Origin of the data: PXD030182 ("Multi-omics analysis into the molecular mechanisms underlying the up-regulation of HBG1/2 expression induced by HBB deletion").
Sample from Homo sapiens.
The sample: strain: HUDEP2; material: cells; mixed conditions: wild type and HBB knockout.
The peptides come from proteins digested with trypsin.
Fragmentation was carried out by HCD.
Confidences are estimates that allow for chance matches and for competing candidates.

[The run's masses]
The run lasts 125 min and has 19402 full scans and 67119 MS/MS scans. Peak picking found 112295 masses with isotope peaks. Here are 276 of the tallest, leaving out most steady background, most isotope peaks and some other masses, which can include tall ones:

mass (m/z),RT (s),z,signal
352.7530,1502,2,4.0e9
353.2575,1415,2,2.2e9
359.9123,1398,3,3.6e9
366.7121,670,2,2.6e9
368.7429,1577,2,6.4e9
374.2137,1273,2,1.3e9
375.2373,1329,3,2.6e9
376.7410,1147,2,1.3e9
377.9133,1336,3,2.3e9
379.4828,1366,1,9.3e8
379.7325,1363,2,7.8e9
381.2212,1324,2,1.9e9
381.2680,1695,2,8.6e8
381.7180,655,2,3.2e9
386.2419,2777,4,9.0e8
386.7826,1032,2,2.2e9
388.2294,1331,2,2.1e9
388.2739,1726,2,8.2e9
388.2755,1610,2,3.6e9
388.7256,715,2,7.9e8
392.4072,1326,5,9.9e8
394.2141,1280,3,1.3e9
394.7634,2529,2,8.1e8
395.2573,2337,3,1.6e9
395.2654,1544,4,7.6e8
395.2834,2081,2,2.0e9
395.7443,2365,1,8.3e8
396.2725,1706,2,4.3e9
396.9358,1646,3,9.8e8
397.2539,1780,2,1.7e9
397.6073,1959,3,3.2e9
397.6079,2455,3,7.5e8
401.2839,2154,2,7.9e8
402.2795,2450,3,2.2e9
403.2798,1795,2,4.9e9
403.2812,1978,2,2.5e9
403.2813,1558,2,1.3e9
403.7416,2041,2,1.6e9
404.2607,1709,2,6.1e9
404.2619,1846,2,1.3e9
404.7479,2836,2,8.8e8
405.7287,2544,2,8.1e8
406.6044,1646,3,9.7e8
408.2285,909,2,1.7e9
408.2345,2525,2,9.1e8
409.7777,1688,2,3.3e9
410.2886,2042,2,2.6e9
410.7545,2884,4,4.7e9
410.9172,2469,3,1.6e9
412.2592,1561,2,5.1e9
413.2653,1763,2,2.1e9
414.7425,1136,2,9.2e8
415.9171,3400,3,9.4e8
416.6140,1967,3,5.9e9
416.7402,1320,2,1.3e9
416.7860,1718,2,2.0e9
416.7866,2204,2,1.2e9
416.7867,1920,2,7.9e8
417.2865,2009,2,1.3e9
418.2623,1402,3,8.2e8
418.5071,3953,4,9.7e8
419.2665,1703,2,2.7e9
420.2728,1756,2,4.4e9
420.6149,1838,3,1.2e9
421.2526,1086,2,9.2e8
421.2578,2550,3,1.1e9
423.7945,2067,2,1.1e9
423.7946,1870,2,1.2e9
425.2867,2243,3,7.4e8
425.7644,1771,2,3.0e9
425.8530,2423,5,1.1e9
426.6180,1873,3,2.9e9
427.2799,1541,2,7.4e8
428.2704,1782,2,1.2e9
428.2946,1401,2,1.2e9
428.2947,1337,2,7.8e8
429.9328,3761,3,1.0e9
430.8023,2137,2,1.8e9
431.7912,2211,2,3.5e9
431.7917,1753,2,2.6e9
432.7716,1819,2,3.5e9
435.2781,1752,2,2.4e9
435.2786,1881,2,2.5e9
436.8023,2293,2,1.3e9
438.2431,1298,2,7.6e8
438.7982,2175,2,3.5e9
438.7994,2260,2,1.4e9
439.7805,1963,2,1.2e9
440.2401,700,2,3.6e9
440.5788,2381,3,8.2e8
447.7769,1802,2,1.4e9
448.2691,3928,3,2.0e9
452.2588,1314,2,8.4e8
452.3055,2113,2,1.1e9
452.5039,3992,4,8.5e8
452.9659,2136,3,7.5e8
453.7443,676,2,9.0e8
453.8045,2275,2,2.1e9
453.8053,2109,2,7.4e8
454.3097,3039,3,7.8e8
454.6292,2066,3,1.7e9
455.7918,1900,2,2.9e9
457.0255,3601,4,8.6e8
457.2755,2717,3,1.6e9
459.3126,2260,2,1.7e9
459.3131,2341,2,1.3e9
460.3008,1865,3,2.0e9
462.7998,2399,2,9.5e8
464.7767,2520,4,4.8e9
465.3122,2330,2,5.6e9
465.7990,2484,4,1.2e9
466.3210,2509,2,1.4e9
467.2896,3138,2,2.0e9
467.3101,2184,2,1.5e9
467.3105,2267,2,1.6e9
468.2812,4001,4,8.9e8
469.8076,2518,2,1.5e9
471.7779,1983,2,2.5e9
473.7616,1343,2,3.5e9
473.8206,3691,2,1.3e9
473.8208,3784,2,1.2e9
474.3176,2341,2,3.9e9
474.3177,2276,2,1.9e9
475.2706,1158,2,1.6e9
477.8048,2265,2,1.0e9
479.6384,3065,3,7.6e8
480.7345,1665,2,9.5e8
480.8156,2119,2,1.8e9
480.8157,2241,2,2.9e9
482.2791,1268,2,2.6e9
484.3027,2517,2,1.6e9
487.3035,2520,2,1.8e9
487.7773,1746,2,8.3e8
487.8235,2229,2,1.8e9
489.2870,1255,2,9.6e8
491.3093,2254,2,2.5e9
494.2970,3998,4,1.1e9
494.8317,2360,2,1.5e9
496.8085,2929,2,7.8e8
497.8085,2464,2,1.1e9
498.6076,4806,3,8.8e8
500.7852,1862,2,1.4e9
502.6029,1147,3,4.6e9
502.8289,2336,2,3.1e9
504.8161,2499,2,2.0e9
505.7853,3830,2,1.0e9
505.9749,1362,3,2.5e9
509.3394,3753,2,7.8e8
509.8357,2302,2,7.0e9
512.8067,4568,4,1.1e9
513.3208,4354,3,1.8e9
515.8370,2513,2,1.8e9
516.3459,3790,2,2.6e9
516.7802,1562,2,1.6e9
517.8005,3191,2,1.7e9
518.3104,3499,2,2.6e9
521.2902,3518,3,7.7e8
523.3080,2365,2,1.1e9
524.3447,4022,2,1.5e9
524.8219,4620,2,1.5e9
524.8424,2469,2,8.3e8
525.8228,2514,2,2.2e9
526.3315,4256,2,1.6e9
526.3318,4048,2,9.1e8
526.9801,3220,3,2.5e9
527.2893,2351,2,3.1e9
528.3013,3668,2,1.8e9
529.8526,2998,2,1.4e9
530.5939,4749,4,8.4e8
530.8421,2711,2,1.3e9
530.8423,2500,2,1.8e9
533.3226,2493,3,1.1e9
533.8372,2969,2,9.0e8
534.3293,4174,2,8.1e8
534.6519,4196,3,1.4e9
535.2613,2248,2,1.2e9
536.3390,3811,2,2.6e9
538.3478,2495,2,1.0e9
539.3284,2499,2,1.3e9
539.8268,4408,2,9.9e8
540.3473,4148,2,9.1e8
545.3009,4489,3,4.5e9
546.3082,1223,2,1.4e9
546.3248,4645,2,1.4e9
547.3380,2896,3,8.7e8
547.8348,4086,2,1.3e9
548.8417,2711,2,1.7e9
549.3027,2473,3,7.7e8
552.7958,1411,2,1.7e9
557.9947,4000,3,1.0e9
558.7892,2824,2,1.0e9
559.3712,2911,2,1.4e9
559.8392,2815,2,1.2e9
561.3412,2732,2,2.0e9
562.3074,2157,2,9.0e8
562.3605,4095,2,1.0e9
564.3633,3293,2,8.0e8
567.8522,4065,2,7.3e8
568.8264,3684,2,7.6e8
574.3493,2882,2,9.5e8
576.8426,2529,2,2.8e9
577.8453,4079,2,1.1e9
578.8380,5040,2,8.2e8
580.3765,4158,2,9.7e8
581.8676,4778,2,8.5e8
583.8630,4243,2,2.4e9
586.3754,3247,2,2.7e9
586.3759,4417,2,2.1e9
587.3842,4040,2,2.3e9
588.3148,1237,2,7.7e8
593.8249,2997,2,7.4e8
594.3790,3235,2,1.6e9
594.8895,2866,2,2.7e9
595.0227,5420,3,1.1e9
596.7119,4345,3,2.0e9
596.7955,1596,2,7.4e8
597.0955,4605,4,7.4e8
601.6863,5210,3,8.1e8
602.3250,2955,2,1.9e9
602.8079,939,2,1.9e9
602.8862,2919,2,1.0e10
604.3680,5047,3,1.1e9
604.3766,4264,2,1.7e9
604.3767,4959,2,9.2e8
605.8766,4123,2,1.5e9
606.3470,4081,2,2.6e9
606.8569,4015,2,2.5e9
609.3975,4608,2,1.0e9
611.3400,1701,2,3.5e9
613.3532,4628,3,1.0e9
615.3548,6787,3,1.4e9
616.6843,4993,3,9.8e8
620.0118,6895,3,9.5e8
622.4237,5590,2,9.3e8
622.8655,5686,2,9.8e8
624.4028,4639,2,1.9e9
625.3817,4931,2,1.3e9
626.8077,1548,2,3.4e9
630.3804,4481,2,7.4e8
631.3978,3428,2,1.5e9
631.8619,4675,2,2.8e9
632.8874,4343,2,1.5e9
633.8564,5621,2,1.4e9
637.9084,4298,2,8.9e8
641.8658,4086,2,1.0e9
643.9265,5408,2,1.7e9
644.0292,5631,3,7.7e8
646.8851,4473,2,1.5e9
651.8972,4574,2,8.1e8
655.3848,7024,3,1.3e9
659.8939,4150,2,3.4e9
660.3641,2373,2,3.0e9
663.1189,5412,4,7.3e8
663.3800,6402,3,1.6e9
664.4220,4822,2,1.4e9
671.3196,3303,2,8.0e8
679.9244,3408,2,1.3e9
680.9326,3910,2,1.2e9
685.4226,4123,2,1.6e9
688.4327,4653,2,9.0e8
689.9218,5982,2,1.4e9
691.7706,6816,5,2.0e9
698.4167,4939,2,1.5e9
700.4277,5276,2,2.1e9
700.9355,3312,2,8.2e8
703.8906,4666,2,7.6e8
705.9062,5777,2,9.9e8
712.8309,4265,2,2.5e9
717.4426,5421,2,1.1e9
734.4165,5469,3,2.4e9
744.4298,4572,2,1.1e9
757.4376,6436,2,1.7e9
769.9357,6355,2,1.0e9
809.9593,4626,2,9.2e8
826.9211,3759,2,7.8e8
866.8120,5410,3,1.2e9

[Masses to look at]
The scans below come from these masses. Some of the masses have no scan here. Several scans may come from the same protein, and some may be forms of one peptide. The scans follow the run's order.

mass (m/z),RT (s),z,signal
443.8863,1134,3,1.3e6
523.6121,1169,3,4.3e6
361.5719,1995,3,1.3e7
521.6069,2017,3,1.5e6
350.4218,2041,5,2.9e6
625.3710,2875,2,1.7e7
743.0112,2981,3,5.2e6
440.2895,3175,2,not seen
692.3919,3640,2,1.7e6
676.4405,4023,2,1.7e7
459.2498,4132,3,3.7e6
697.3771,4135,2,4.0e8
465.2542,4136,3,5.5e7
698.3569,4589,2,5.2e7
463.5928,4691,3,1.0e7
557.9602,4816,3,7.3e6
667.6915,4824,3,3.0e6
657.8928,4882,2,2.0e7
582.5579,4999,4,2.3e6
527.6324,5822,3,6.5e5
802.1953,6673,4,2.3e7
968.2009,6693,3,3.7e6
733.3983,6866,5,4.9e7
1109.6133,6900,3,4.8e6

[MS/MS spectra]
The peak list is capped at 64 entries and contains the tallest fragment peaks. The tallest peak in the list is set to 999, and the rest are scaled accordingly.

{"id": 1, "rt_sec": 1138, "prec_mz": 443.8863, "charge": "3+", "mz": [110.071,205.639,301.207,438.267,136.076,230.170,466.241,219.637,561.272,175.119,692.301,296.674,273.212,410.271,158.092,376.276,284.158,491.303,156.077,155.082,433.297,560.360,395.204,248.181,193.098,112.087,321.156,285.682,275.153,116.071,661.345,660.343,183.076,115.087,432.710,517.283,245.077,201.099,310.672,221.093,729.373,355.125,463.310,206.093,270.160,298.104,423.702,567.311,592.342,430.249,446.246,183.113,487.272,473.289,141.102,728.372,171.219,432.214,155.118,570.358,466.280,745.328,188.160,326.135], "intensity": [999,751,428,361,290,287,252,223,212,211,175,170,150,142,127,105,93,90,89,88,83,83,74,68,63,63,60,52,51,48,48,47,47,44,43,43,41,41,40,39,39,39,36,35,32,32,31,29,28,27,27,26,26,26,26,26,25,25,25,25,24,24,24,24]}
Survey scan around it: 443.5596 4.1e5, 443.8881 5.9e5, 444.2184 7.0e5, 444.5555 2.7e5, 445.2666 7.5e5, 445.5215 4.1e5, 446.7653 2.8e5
Peptide: (tmt)-AHEAQ(-nh3)DAGYR
Match probability: 55%
Other contenders: -
Ion assignments: 110.07 is imm(H); 112.09 is imm(R-17); 136.08 is imm(Y); 155.08 is internal AQ(-nh3)-28; 158.09 is y1-17; 175.12 is y1; 183.08 is internal AQ(-nh3); 193.10 is internal GY-28; 219.64 is b2^2+; 221.09 is internal GY; 230.17 is intact tag; 273.21 is a1; 275.15 is b3-18^2+; 284.16 is b3^2+; 298.10 is internal AQ(-nh3)D; 301.21 is b1; 310.67 is b4-18^2+; 321.16 is y2-17; 355.13 is internal Q(-nh3)DAG; 395.20 is y3; 410.27 is a2; 423.70 is b6-18^2+; 432.71 is b6^2+; 438.27 is b2; 466.24 is y4; 567.31 is b3; 692.30 is y6; 745.33 is y7-18

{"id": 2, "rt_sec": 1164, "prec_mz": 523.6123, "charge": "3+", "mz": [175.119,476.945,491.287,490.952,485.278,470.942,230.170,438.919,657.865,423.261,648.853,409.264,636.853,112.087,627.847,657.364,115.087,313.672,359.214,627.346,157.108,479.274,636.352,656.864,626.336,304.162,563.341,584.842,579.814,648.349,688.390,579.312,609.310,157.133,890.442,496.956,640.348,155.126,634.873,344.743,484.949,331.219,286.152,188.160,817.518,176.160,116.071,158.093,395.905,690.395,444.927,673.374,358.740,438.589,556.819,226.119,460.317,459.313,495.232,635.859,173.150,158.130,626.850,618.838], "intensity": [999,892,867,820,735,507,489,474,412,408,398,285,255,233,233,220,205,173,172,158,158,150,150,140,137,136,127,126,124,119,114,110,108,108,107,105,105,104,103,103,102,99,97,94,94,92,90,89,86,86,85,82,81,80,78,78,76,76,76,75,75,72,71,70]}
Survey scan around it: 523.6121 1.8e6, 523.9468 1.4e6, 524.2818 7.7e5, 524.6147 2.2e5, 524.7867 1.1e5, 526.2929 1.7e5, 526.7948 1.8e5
Peptide: unidentified

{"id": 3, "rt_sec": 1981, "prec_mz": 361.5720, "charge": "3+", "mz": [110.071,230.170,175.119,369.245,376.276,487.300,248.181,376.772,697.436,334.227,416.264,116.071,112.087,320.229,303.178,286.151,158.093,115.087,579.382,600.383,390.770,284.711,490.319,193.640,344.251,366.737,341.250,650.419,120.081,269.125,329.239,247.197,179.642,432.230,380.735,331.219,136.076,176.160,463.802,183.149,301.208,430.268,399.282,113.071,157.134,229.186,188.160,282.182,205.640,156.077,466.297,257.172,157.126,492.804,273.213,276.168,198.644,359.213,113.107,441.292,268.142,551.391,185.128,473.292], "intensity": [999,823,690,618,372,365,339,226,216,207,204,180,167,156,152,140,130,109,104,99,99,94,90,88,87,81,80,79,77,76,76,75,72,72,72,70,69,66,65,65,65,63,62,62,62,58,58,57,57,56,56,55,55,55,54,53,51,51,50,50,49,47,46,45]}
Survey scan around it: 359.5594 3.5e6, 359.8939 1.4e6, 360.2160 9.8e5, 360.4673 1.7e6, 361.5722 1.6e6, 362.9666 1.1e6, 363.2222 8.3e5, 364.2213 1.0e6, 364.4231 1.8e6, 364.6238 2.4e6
Peptide: (tmt)-RPLALQR
Match probability: 99%
Other contenders: -
Ion assignments: 112.09 is imm(R-17); 158.09 is y1-17; 175.12 is y1; 193.64 is b1^2+; 230.17 is intact tag; 282.18 is internal PLA; 286.15 is y2-17; 303.18 is y2; 334.23 is b4^2+; 390.77 is b5^2+; 416.26 is y3; 466.30 is b2-17; 487.30 is y4; 579.38 is b3-17; 600.38 is y5; 650.42 is b4-17; 697.44 is y6

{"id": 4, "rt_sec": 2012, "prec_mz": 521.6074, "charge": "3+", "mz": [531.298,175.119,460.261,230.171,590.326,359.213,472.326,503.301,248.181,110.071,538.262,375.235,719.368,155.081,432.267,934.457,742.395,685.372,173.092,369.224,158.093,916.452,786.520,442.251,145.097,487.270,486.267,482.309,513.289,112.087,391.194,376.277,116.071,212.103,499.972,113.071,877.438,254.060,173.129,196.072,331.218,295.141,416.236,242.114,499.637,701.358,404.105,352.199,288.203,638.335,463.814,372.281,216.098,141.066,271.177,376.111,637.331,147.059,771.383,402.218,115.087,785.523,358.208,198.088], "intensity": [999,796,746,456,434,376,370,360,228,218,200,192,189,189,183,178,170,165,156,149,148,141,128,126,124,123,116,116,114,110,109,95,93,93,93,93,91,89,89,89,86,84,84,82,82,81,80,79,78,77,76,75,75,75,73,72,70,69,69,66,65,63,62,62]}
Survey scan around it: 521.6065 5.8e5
Peptide: (tmt)-ETAPGGTESQSLR via the M+1 peak
Match probability: 99%
Other contenders: -
Ion assignments: 112.09 is imm(R-17); 145.10 is internal TA-28; 155.08 is internal PG; 158.09 is y1-17; 173.09 is internal TA; 175.12 is y1; 198.09 is internal SQ-18; 212.10 is internal PGG; 216.10 is internal SQ; 230.17 is intact tag; 271.18 is y2-17; 288.20 is y2; 331.22 is a1; 358.21 is y3-17; 359.21 is b1; 375.24 is y3; 432.27 is a2; 442.25 is b2-18; 460.26 is b2; 486.27 is y4-17; 513.29 is b3-18; 531.30 is b3; 590.33 is y5; 685.37 is b5; 701.36 is y6-18; 719.37 is y6; 742.40 is b6; 877.44 is y8; 916.45 is y9-18; 934.46 is y9

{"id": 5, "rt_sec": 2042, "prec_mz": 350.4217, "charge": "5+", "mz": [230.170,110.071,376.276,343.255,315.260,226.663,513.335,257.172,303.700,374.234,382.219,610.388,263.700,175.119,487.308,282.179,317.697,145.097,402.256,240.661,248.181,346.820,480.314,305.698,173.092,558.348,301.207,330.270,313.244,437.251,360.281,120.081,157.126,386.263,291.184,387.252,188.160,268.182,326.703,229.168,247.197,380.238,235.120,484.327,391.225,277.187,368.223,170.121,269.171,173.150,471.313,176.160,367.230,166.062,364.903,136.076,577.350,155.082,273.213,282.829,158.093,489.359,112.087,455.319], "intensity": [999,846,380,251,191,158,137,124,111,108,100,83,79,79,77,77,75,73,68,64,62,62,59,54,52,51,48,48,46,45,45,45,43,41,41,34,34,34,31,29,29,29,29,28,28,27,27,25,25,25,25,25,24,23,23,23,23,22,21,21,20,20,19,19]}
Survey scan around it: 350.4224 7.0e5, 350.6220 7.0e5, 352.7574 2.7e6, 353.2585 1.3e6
Peptide: (tmt)-IHTAEK(tmt)PHK(tmt)
Match probability: 99%
Other contenders: -
Ion assignments: 110.07 is imm(H); 145.10 is internal TA-28; 155.08 is internal TA-18; 173.09 is internal TA; 230.17 is intact tag; 235.12 is internal PH; 240.66 is b2^2+; 257.17 is y2^2+; 282.18 is b3-18^2+; 291.18 is b3^2+; 305.70 is y3^2+; 315.26 is a1; 317.70 is b4-18^2+; 326.70 is b4^2+; 343.26 is b1; 346.82 is parent-18^5+; 376.28 is y1; 380.24 is b6^3+; 382.22 is b5-18^2+; 391.23 is b5^2+; 455.32 is internal K(tmt)P; 480.31 is b2; 484.33 is y4^2+; 487.31 is internal EK(tmt); 513.34 is y2; 558.35 is internal AEK(tmt); 610.39 is y3

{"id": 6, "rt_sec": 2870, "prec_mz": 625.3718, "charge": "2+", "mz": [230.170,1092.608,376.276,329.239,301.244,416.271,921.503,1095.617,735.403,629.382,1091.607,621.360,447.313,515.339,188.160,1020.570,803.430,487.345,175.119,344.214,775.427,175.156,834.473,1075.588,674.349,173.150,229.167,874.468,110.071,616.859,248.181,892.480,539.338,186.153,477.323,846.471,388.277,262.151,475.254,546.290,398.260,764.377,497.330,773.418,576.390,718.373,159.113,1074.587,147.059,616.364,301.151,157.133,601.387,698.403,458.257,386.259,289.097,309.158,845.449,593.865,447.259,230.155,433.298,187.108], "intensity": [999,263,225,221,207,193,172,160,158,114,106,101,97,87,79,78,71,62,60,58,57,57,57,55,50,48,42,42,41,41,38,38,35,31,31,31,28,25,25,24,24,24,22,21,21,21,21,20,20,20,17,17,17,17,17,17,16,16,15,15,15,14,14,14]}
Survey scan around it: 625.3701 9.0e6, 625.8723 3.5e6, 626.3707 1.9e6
Peptide: [+229.1629]-VSVNC[+71.0371]AK[+229.1629]
Match probability: 90%
Other contenders: -
Ion assignments: 159.11 is internal SV-28; 187.11 is internal SV; 230.17 is intact tag; 289.10 is internal NC[+71.0371]; 301.15 is internal SVN; 301.24 is a1; 329.24 is b1; 376.28 is y1; 388.28 is a2; 398.26 is b2-18; 416.27 is b2; 447.31 is y2; 487.35 is a3; 497.33 is b3-18; 515.34 is b3; 601.39 is a4; 616.36 is parent-18^2+; 616.86 is parent-17^2+; 621.36 is y3; 629.38 is b4; 718.37 is y4-17; 735.40 is y4; 803.43 is b5; 834.47 is y5; 846.47 is a6; 874.47 is b6; 921.50 is y6

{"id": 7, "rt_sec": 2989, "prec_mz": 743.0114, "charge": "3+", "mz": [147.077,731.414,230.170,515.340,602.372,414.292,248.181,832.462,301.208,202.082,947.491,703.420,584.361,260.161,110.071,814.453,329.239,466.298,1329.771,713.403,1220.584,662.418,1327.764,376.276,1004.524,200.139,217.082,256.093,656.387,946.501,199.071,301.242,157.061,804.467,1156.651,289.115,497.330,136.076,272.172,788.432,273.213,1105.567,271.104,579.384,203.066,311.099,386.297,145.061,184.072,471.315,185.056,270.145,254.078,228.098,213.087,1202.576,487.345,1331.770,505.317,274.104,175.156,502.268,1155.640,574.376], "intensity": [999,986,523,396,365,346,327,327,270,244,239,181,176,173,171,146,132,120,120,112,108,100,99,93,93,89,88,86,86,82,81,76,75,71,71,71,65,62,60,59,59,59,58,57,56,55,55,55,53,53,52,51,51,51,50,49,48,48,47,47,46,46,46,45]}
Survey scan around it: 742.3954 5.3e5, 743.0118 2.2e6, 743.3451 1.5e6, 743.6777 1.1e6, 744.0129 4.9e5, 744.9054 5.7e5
Peptide: (tmt)-ALTSETN(deam)GTDSNGSNSSNIQ
Match probability: 98%
Other contenders: -
Ion assignments: 145.06 is internal GS; 147.08 is y1; 184.07 is internal SN-18; 185.06 is internal DS-18; 199.07 is internal SE-18; 202.08 is internal SN; 203.07 is internal DS; 217.08 is internal SE; 230.17 is intact tag; 256.09 is internal TN(deam)G-18; 260.16 is y2; 271.10 is internal SNS-18; 273.21 is a1; 274.10 is internal TN(deam)G; 289.12 is internal SNS; 301.21 is b1; 386.30 is a2; 414.29 is b2; 487.35 is a3; 497.33 is b3-18; 515.34 is b3; 574.38 is a4; 584.36 is b4-18; 602.37 is b4; 703.42 is a5; 713.40 is b5-18; 731.41 is b5; 804.47 is a6; 814.45 is b6-18; 832.46 is b6; 947.49 is b7; 1105.57 is b9; 1202.58 is b10-18; 1220.58 is b10

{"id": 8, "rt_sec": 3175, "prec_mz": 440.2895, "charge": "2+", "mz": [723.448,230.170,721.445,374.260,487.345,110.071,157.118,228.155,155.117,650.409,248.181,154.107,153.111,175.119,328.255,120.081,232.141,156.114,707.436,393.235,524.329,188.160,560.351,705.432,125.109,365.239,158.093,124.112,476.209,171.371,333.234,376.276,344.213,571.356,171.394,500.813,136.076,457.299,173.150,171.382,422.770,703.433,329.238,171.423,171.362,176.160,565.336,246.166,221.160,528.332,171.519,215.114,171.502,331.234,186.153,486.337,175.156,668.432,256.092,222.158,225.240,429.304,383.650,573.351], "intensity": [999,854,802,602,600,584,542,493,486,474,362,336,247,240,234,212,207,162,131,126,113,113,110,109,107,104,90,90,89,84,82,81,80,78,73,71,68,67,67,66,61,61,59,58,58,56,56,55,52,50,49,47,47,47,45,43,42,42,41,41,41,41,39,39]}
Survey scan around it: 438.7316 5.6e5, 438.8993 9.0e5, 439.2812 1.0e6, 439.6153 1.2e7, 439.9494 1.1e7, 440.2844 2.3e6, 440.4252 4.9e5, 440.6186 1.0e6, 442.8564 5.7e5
Peptide: none found

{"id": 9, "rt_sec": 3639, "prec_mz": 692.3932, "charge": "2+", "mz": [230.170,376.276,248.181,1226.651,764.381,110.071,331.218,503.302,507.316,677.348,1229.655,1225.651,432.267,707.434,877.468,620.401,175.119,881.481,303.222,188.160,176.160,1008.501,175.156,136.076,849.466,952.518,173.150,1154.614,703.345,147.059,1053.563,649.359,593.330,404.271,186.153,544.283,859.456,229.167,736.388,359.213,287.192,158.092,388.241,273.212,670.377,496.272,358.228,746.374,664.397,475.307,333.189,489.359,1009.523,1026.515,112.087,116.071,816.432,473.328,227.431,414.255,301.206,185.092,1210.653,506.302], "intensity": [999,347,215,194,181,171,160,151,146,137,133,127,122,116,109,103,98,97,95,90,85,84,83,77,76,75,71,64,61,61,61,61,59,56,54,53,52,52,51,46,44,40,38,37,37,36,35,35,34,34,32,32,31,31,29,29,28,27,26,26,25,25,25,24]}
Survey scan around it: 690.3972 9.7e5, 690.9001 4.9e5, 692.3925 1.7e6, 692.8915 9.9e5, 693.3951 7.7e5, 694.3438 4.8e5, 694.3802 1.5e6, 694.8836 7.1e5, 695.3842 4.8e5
Peptide: [+229.1629]-TTAC[+71.0371]SLMK[+229.1629]
Match probability: 90%
Other contenders: -
Ion assignments: 230.17 is intact tag; 303.22 is a1; 331.22 is b1; 376.28 is y1; 404.27 is a2; 414.26 is b2-18; 432.27 is b2; 475.31 is a3; 503.30 is b3; 507.32 is y2; 620.40 is y3; 677.35 is b4; 707.43 is y4; 736.39 is a5; 746.37 is b5-18; 764.38 is b5; 849.47 is a6; 859.46 is b6-18; 877.47 is b6; 881.48 is y5; 952.52 is y6; 1008.50 is b7; 1053.56 is y7

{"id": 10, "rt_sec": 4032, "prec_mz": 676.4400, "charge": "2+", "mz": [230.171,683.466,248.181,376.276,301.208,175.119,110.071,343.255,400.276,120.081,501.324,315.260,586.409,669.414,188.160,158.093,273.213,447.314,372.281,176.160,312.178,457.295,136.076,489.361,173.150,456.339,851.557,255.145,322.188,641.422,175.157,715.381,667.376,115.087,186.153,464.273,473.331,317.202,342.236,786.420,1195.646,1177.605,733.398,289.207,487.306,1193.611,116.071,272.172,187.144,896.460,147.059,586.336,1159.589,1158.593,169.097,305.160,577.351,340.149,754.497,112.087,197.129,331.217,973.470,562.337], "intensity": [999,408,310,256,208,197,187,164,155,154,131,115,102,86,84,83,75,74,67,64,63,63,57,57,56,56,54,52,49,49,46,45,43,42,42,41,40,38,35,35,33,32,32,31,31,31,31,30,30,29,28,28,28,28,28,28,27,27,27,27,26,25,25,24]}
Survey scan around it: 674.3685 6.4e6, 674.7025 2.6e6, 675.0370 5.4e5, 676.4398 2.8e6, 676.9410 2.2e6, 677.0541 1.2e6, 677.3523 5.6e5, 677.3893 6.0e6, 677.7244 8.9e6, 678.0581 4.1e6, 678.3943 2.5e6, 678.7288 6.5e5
Peptide: (tmt)-AVTPAPPIK(tmt)
Match probability: 99%
Other contenders: -
Ion assignments: 230.17 is intact tag; 273.21 is a1; 301.21 is b1; 342.24 is y4^2+; 372.28 is a2; 376.28 is y1; 400.28 is b2; 473.33 is a3; 489.36 is y2; 501.32 is b3; 586.41 is y3; 641.42 is a5; 669.41 is b5; 683.47 is y4; 754.50 is y5; 851.56 is y6

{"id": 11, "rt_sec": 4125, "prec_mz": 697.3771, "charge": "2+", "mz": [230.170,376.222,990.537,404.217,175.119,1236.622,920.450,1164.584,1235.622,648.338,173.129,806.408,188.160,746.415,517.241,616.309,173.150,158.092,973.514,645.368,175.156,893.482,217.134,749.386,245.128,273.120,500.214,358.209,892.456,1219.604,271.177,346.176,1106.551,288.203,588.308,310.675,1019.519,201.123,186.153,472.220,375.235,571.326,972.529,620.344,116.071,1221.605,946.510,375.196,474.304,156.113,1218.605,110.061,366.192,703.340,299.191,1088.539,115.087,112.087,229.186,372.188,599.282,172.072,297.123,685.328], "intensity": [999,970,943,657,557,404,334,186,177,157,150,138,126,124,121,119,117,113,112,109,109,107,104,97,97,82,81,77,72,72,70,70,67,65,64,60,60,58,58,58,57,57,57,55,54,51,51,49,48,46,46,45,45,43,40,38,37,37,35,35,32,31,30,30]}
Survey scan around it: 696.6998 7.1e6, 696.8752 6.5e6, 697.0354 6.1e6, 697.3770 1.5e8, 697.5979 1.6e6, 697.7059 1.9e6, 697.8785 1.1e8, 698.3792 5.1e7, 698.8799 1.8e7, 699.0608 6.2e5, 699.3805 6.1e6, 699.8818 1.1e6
Peptide: [+229.1629]-C[+71.0371]PFTGNVSIR
Match probability: 90%
Other contenders: -
Ion assignments: 112.09 is imm(R-17); 158.09 is y1-17; 172.07 is internal GN; 173.13 is internal SI-28; 175.12 is y1; 201.12 is internal SI; 217.13 is internal PF-28; 230.17 is intact tag; 245.13 is internal PF; 271.18 is y2-17; 273.12 is internal TGN; 288.20 is y2; 346.18 is internal PFT; 358.21 is y3-17; 372.19 is internal TGNV; 375.24 is y3; 376.22 is a1; 404.22 is b1; 474.30 is y4; 517.24 is internal PFTGN; 571.33 is y5-17; 616.31 is internal PFTGNV; 620.34 is a3; 645.37 is y6; 648.34 is b3; 746.42 is y7; 749.39 is b4; 806.41 is b5; 892.46 is a6; 893.48 is y8; 920.45 is b6; 972.53 is y9-18; 973.51 is y9-17; 990.54 is y9; 1019.52 is b7; 1088.54 is b8-18; 1106.55 is b8

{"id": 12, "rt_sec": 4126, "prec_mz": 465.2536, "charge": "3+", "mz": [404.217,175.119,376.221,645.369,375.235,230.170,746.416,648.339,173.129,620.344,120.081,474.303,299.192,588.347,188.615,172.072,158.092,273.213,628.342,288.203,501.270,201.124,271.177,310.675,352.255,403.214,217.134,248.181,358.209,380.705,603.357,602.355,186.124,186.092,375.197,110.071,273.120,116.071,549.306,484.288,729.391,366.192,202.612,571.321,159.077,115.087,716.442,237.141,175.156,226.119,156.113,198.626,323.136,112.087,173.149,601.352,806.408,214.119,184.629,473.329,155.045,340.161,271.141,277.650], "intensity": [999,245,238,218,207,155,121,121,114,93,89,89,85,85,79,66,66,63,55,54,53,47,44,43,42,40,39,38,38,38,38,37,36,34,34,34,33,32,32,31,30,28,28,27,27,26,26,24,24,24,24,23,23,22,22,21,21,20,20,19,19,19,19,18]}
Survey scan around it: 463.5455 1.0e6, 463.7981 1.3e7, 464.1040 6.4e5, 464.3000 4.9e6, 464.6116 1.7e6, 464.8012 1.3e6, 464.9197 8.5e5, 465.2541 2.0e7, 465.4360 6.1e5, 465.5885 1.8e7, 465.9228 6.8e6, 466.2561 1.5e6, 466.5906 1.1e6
Same neutral mass as scan 11, in a different charge state and at about the same time. Recurring here: that scan's b3, b5, y1, y2, y3, y4, y6 and y7.
Peptide: [+229.1629]-C[+71.0371]PFTGNVSIR
Match probability: 90%
Other contenders: -
Ion assignments: 112.09 is imm(R-17); 120.08 is imm(F); 158.09 is y1-17; 159.08 is internal TG; 172.07 is internal GN; 173.13 is internal SI-28; 175.12 is y1; 186.12 is internal NV-28; 201.12 is internal SI; 214.12 is internal NV; 230.17 is intact tag; 271.14 is internal GNV; 271.18 is y2-17; 273.12 is internal TGN; 288.20 is y2; 358.21 is y3-17; 375.24 is y3; 376.22 is a1; 404.22 is b1; 474.30 is y4; 501.27 is b2; 571.32 is y5-17; 588.35 is y5; 620.34 is a3; 628.34 is y6-17; 645.37 is y6; 648.34 is b3; 729.39 is y7-17; 746.42 is y7; 806.41 is b5

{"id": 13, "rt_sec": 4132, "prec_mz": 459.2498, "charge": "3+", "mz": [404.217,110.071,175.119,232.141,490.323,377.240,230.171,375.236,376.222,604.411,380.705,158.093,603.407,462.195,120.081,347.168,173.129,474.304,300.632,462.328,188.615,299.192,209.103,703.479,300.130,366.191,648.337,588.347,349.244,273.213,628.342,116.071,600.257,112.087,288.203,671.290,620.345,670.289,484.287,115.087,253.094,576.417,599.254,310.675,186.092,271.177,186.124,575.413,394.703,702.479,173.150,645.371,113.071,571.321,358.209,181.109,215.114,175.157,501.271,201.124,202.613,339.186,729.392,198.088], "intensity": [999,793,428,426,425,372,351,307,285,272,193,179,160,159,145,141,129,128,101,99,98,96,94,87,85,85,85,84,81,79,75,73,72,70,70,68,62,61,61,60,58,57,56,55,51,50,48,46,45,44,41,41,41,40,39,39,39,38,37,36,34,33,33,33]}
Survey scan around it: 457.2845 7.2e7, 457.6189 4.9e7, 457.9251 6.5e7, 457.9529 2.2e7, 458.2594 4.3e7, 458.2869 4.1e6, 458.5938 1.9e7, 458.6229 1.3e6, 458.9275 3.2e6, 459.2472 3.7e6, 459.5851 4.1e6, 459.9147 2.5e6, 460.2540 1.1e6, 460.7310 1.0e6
Peptide: [+229.1629]-C[+71.0371]PFT[-18.0106]GNVSIR
Match probability: 40%
Other contenders: -
Ion assignments: 112.09 is imm(R-17); 120.08 is imm(F); 158.09 is y1-17; 175.12 is y1; 230.17 is intact tag; 271.18 is y2-17; 288.20 is y2; 358.21 is y3-17; 375.24 is y3; 376.22 is a1; 404.22 is b1; 474.30 is y4; 501.27 is b2; 571.32 is y5-17; 588.35 is y5; 620.35 is a3; 628.34 is y6-17; 645.37 is y6; 648.34 is b3

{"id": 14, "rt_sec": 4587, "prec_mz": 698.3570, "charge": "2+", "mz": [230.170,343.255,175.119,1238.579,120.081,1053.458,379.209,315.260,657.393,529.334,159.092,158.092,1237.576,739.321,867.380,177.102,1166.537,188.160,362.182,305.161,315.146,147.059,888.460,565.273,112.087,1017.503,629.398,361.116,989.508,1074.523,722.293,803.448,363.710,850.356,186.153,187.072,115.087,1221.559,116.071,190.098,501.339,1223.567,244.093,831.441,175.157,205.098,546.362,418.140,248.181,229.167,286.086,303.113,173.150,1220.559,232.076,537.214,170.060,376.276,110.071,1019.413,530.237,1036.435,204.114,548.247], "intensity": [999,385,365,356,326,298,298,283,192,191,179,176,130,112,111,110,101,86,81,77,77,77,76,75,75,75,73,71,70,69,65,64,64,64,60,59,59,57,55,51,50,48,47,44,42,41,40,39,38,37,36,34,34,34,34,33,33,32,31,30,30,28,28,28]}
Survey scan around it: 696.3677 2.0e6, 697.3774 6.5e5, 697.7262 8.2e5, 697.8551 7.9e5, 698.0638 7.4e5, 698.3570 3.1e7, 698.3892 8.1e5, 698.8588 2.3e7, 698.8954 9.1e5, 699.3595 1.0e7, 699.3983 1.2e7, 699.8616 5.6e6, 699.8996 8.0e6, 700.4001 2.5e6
Peptide: [+229.1629]-LWQC[+71.0371]GEGFR
Match probability: 90%
Other contenders: -
Ion assignments: 112.09 is imm(R-17); 120.08 is imm(F); 158.09 is y1-17; 159.09 is imm(W); 175.12 is y1; 177.10 is internal GF-28; 187.07 is internal GE; 205.10 is internal GF; 230.17 is intact tag; 232.08 is internal C[+71.0371]G; 244.09 is internal GEG; 303.11 is internal QC[+71.0371]; 305.16 is y2-17; 315.15 is internal WQ; 315.26 is a1; 343.26 is b1; 361.12 is internal C[+71.0371]GE; 362.18 is y3-17; 379.21 is y3; 418.14 is internal C[+71.0371]GEG; 501.34 is a2; 529.33 is b2; 548.25 is y5-17; 565.27 is y5; 629.40 is a3; 657.39 is b3; 722.29 is y6-17; 739.32 is y6; 803.45 is a4; 831.44 is b4; 850.36 is y7-17; 867.38 is y7; 888.46 is b5; 989.51 is a6; 1017.50 is b6; 1036.44 is y8-17; 1053.46 is y8; 1074.52 is b7

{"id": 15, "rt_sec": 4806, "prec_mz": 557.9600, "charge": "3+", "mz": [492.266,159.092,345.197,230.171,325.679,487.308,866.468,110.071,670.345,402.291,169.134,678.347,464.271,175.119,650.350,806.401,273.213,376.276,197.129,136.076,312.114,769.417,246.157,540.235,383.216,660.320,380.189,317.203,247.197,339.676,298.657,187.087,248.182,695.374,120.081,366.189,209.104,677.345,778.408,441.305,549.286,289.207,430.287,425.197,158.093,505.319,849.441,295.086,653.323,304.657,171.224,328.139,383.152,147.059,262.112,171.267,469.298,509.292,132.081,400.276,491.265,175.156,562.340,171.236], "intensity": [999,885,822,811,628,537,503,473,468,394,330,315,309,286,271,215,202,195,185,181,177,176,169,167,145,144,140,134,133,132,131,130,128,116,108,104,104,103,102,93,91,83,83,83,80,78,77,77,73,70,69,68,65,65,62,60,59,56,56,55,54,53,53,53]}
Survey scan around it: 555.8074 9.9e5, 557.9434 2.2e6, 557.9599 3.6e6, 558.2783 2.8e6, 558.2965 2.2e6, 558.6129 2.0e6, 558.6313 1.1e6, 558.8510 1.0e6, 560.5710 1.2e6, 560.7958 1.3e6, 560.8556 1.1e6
Peptide: [+229.1629]-DFWQPVIC[+71.0371]HAR
Match probability: 90%
Other contenders: -
Ion assignments: 110.07 is imm(H); 120.08 is imm(F); 158.09 is y1-17; 159.09 is imm(W); 169.13 is internal PV-28; 175.12 is y1; 197.13 is internal PV; 209.10 is internal HA; 230.17 is intact tag; 246.16 is y2; 312.11 is internal C[+71.0371]H; 317.20 is a1; 345.20 is b1; 366.19 is y3-17; 383.15 is internal C[+71.0371]HA; 383.22 is y3; 425.20 is internal IC[+71.0371]H; 464.27 is a2; 492.27 is b2; 540.24 is y4-17; 650.35 is a3; 653.32 is y5-17; 670.35 is y5; 678.35 is b3; 769.42 is y6; 778.41 is a4; 806.40 is b4; 849.44 is y7-17; 866.47 is y7

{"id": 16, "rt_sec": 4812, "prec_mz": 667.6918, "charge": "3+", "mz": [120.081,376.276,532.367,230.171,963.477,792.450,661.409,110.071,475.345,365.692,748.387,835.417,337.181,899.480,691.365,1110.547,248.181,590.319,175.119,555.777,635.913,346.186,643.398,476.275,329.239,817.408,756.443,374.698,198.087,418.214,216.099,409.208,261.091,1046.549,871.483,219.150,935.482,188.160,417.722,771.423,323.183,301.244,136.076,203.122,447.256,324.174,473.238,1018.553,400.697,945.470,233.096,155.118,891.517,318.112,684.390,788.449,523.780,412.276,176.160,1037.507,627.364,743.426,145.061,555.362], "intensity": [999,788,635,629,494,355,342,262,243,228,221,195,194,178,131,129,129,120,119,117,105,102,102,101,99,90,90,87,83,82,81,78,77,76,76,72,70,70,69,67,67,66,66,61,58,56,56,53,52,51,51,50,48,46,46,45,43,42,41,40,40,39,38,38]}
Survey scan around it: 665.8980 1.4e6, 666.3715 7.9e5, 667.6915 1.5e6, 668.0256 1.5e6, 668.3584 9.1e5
Peptide: (tmt)-VM(ox)NTGSQFVMEGVK(tmt)
Match probability: 99%
Other contenders: -
Ion assignments: 120.08 is imm(F); 145.06 is internal GS; 198.09 is internal NT-18; 216.10 is internal NT; 230.17 is intact tag; 233.10 is internal ME-28; 261.09 is internal ME; 301.24 is a1; 318.11 is internal MEG; 329.24 is b1; 376.28 is y1; 412.28 is b2-64; 475.35 is y2; 476.28 is b2; 532.37 is y3; 590.32 is b3; 627.36 is b4-64; 643.40 is y4-18; 661.41 is y4; 684.39 is b5-64; 691.37 is b4; 748.39 is b5; 771.42 is b6-64; 792.45 is y5; 817.41 is b6-18; 835.42 is b6; 891.52 is y6; 899.48 is b7-64; 935.48 is a7; 945.47 is b7-18; 963.48 is b7; 1046.55 is b8-64; 1110.55 is b8

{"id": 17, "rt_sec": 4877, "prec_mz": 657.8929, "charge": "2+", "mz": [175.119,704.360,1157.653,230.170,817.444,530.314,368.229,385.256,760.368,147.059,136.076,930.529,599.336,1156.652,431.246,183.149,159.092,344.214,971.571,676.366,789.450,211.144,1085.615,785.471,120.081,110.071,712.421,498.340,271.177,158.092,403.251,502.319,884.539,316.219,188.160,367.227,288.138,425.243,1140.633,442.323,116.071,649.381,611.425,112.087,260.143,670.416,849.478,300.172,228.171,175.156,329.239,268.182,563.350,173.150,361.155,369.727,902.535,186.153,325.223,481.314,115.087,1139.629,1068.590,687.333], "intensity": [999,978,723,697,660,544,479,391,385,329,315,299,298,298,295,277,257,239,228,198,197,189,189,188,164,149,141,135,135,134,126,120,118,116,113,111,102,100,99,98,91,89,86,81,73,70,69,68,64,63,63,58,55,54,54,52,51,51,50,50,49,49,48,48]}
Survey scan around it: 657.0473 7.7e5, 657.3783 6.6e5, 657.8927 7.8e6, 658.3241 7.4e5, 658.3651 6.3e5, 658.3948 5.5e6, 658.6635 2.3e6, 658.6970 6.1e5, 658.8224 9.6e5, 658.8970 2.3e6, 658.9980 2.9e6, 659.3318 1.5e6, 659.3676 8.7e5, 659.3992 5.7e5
Peptide: [+229.1629]-NSVC[+71.0371]IIPLR
Match probability: 90%
Other contenders: -
Ion assignments: 112.09 is imm(R-17); 158.09 is y1-17; 175.12 is y1; 183.15 is internal IP-28; 211.14 is internal IP; 230.17 is intact tag; 260.14 is internal C[+71.0371]I-28; 271.18 is y2-17; 288.14 is internal C[+71.0371]I; 316.22 is a1; 344.21 is b1; 361.16 is internal SVC[+71.0371]; 368.23 is y3-17; 385.26 is y3; 403.25 is a2; 431.25 is b2; 481.31 is y4-17; 498.34 is y4; 502.32 is a3; 530.31 is b3; 611.43 is y5; 649.38 is parent-17^2+; 676.37 is a4; 687.33 is b4-17; 704.36 is b4; 785.47 is y6; 789.45 is a5; 817.44 is b5; 884.54 is y7; 902.54 is a6; 930.53 is b6; 971.57 is y8

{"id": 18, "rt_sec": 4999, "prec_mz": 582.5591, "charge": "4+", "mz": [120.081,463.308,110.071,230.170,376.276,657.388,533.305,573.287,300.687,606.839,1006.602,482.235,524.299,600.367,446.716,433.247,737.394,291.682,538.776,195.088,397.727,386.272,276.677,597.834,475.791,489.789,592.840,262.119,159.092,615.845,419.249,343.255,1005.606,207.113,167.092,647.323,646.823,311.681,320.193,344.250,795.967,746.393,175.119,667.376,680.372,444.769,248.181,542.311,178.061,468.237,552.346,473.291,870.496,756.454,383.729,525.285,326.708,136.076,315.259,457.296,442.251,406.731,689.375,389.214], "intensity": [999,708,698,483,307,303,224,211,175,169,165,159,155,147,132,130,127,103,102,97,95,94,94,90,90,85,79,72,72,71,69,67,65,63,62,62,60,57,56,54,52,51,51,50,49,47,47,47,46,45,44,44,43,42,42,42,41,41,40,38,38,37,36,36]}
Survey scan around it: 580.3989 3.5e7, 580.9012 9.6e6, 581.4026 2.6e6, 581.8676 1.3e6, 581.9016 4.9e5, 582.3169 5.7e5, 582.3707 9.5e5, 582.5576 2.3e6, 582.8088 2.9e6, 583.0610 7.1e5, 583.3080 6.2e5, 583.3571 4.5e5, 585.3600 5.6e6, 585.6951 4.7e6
Peptide: no confident match

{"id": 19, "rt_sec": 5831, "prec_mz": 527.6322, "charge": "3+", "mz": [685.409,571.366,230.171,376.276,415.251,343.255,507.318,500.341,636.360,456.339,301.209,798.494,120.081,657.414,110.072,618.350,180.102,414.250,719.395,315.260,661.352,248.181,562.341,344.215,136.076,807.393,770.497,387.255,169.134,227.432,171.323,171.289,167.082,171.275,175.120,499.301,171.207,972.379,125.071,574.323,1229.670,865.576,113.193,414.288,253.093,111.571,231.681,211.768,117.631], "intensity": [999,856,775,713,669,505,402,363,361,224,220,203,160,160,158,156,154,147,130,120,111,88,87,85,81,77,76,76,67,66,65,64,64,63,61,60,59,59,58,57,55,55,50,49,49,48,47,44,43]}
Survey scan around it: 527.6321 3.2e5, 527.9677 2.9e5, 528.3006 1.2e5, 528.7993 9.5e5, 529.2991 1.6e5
Peptide: (tmt)-ILDNLM(ox)EMK(tmt)
Match probability: 99%
Other contenders: -
Ion assignments: 230.17 is intact tag; 315.26 is a1; 343.26 is b1; 376.28 is y1; 456.34 is b2; 507.32 is y2; 571.37 is b3; 618.35 is y3-18; 636.36 is y3; 657.41 is a4; 685.41 is b4; 719.40 is y4-64; 770.50 is a5; 798.49 is b5

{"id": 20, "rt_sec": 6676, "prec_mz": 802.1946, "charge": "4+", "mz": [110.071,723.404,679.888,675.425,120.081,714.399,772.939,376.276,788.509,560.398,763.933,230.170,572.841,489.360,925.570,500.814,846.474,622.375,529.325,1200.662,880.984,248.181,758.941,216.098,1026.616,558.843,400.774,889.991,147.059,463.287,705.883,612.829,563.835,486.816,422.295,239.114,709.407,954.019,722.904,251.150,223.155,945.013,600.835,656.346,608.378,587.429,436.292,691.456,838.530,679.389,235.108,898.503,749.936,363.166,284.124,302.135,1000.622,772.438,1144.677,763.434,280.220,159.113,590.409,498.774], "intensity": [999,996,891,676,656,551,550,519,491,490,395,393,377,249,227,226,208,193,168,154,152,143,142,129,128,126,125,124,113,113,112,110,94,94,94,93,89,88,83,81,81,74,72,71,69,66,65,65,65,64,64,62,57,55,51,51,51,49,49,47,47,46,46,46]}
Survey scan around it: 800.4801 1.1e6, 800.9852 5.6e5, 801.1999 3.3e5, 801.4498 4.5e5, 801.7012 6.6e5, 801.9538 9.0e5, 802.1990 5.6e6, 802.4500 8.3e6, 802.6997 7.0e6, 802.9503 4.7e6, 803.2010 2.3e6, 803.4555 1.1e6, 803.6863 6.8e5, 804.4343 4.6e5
Peptide: [+229.1629]-K[+229.1629]VNAEGSVDSVFSQVC[+71.0371]THLDALK[+229.1629]
Match probability: 90%
Other contenders: -
Ion assignments: 110.07 is imm(H); 120.08 is imm(F); 216.10 is internal SQ; 223.16 is internal HL-28; 230.17 is intact tag; 235.11 is internal FS; 239.11 is internal TH; 251.15 is internal HL; 284.12 is internal SVD-18; 302.14 is internal SVD; 363.17 is internal FSQ; 376.28 is y1; 400.77 is b3^2+; 436.29 is b4^2+; 463.29 is y6^2+; 489.36 is y2; 500.81 is b5^2+; 529.33 is b6^2+; 560.40 is y3; 563.84 is b7-18^2+; 572.84 is b7^2+; 587.43 is b1; 600.84 is y8^2+; 622.38 is b8^2+; 675.43 is y4; 679.89 is b9^2+; 705.88 is y10-17^2+; 714.40 is y10^2+; 723.40 is b10^2+; 763.93 is b11-18^2+; 772.94 is b11^2+; 788.51 is y5; 846.47 is b12^2+; 880.98 is y13^2+; 889.99 is b13^2+; 925.57 is y6; 945.01 is b14-18^2+; 954.02 is b14^2+; 1000.62 is b5; 1026.62 is y7; 1144.68 is b7; 1200.66 is y8

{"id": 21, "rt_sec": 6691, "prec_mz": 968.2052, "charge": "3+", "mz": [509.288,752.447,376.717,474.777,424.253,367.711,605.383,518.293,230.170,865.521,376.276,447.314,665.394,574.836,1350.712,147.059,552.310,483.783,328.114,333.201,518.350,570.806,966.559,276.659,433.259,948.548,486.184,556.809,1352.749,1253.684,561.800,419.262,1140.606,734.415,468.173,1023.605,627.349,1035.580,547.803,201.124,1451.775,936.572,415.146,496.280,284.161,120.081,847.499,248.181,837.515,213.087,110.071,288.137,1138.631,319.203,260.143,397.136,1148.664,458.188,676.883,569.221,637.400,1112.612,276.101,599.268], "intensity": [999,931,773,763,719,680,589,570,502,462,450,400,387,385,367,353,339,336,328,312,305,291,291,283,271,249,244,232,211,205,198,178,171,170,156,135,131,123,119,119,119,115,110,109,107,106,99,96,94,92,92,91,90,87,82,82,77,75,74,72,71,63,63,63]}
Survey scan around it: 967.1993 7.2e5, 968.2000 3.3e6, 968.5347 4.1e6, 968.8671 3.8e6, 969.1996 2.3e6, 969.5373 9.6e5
Peptide: [+229.1629]-GHQLSITC[+71.0371]LVVTPDDSAIFSAAK[+229.1629]
Match probability: 90%
Other contenders: -
Ion assignments: 110.07 is imm(H); 120.08 is imm(F); 201.12 is internal LS; 213.09 is internal PD; 230.17 is intact tag; 260.14 is internal C[+71.0371]L-28; 276.10 is internal TC[+71.0371]; 276.66 is b3^2+; 288.14 is internal C[+71.0371]L; 328.11 is internal PDD; 333.20 is b4^2+; 367.71 is b5-18^2+; 376.28 is y1; 376.72 is b5^2+; 415.15 is internal PDDS; 424.25 is b2; 433.26 is b6^2+; 447.31 is y2; 474.78 is b7-18^2+; 483.78 is b7^2+; 486.18 is internal PDDSA; 518.35 is y3; 552.31 is b3; 561.80 is b8-18^2+; 570.81 is b8^2+; 599.27 is internal PDDSAI; 605.38 is y4; 627.35 is b9^2+; 637.40 is a4; 665.39 is b4; 676.88 is b10^2+; 734.42 is b5-18; 752.45 is y5; 847.50 is b6-18; 936.57 is y7; 948.55 is b7-18; 966.56 is b7; 1023.61 is y8; 1112.61 is a8; 1138.63 is y9; 1140.61 is b8; 1253.68 is b9; 1350.71 is y11; 1352.75 is b10

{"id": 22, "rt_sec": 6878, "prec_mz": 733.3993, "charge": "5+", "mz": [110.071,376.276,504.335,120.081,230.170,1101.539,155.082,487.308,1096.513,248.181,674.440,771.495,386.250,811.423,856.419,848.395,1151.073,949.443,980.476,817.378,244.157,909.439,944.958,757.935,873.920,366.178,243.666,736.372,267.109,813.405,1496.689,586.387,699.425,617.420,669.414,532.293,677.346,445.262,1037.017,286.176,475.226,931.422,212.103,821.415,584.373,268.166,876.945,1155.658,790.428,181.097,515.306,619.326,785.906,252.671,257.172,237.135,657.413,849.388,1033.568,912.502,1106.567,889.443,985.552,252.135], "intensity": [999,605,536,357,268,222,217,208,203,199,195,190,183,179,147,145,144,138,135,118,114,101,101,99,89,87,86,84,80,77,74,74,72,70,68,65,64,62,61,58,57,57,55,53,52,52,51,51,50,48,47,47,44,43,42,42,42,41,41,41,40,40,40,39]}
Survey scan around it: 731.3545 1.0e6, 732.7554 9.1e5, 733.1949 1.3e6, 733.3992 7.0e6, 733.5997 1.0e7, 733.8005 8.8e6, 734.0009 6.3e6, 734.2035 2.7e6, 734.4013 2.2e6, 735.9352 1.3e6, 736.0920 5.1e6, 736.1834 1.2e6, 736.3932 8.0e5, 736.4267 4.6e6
Peptide: (tmt)-SQSSNDTFPTAMHIAAAIEVHEVLLPGLQK(tmt)
Match probability: 99%
Other contenders: -
Ion assignments: 110.07 is imm(H); 120.08 is imm(F); 155.08 is internal PG; 230.17 is intact tag; 237.14 is internal VH; 244.16 is y2-17^2+; 252.67 is y2^2+; 267.11 is internal HE; 268.17 is internal LPG; 366.18 is internal EVH; 376.28 is y1; 386.25 is y5^2+; 445.26 is b2; 487.31 is y2-17; 504.34 is y2; 532.29 is b3; 617.42 is y3; 619.33 is b4; 657.41 is y4-17; 674.44 is y4; 771.50 is y5; 813.41 is b21^3+; 817.38 is b13^2+; 848.40 is b6; 856.42 is b22^3+; 873.92 is b14^2+; 889.44 is b23^3+; 909.44 is b15^2+; 944.96 is b16^2+; 949.44 is b7; 980.48 is b17^2+; 1037.02 is b18^2+; 1096.51 is b8; 1101.54 is b19^2+; 1151.07 is b20^2+; 1496.69 is b12

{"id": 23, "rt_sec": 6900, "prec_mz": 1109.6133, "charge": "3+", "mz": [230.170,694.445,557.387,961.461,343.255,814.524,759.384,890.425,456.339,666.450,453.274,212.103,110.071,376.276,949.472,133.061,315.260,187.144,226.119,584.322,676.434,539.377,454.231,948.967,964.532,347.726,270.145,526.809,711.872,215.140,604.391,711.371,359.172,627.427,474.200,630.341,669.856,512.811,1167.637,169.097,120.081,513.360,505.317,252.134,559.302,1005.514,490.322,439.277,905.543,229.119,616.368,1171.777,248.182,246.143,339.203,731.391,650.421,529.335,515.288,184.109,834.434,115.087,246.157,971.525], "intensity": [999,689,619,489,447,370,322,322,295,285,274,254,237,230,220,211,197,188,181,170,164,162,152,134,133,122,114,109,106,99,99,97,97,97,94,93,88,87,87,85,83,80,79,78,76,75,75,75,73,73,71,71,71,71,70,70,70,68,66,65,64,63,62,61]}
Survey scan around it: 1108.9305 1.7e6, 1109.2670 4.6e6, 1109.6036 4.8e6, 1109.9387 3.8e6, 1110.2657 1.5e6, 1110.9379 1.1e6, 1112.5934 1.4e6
Peptide: (tmt)-GGTNAEMAPQIDYTVMVFK(tmt)PIVEK(tmt) via the M+1 peak
Match probability: 90%
Other contenders: -
Ion assignments: 120.08 is imm(F); 230.17 is intact tag; 339.20 is internal PQI; 376.28 is y1; 454.23 is internal PQID; 505.32 is y2; 559.30 is b4; 604.39 is y3; 630.34 is b5; 731.39 is a6; 759.38 is b6; 814.52 is y5; 890.43 is b7; 961.46 is b8; 1171.78 is y6

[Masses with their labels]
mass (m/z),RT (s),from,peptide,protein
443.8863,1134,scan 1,(tmt)-AHEAQ(-nh3)DAGYR (uncertain),"PPP3CA (or a close relative), if the peptide is right"
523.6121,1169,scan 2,unknown,-
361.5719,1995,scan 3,(tmt)-RPLALQR,RRP9
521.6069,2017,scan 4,(tmt)-ETAPGGTESQSLR via the M+1 peak,ARHGAP18
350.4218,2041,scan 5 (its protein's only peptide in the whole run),(tmt)-IHTAEK(tmt)PHK(tmt),ZNF664 (rests on one peptide)
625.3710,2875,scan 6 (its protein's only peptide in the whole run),[+229.1629]-VSVNC[+71.0371]AK[+229.1629],OSBPL11 (rests on one peptide)
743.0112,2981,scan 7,(tmt)-ALTSETN(deam)GTDSNGSNSSNIQ,PPP3CA
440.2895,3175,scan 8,unknown,-
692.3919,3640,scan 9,[+229.1629]-TTAC[+71.0371]SLMK[+229.1629],FH
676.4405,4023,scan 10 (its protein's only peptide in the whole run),(tmt)-AVTPAPPIK(tmt),NDUFA7 (rests on one peptide)
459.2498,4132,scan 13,[+229.1629]-C[+71.0371]PFT[-18.0106]GNVSIR (only a guess),"RPS11, if the peptide is right"
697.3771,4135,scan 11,[+229.1629]-C[+71.0371]PFTGNVSIR,RPS11
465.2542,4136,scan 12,[+229.1629]-C[+71.0371]PFTGNVSIR,RPS11
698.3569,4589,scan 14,[+229.1629]-LWQC[+71.0371]GEGFR,RRP9
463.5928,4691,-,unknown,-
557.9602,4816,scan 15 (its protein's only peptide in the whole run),[+229.1629]-DFWQPVIC[+71.0371]HAR,ICAM4 (rests on one peptide)
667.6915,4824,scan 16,(tmt)-VM(ox)NTGSQFVMEGVK(tmt),SCFD1
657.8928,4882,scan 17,[+229.1629]-NSVC[+71.0371]IIPLR,RRP9
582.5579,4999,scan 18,unknown,-
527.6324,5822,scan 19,(tmt)-ILDNLM(ox)EMK(tmt),SCFD1
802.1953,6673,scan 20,[+229.1629]-K[+229.1629]VNAEGSVDSVFSQVC[+71.0371]THLDALK[+229.1629],AK1
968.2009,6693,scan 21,[+229.1629]-GHQLSITC[+71.0371]LVVTPDDSAIFSAAK[+229.1629],RRP9
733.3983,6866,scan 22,(tmt)-SQSSNDTFPTAMHIAAAIEVHEVLLPGLQK(tmt),FH
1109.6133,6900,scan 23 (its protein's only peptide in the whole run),(tmt)-GGTNAEMAPQIDYTVMVFK(tmt)PIVEK(tmt) via the M+1 peak,RTCA (rests on one peptide)

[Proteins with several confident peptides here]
- Scans 3, 14, 17 and 21: 4 peptides of U3 small nucleolar RNA-interacting protein 2 (RRP9, O43818). These scans cover residues 144-166, 356-362, 402-410 and 457-465 of its 475 residues.
- Scans 9 and 22: 2 peptides of Fumarate hydratase, mitochondrial (FH, P07954). These scans cover residues 184-213 and 330-337 of its 510 residues.
- Scans 16 and 19: 2 peptides of Sec1 family domain-containing protein 1 (SCFD1, Q8WVM8). These scans cover residues 523-536 and 550-558 of its 642 residues.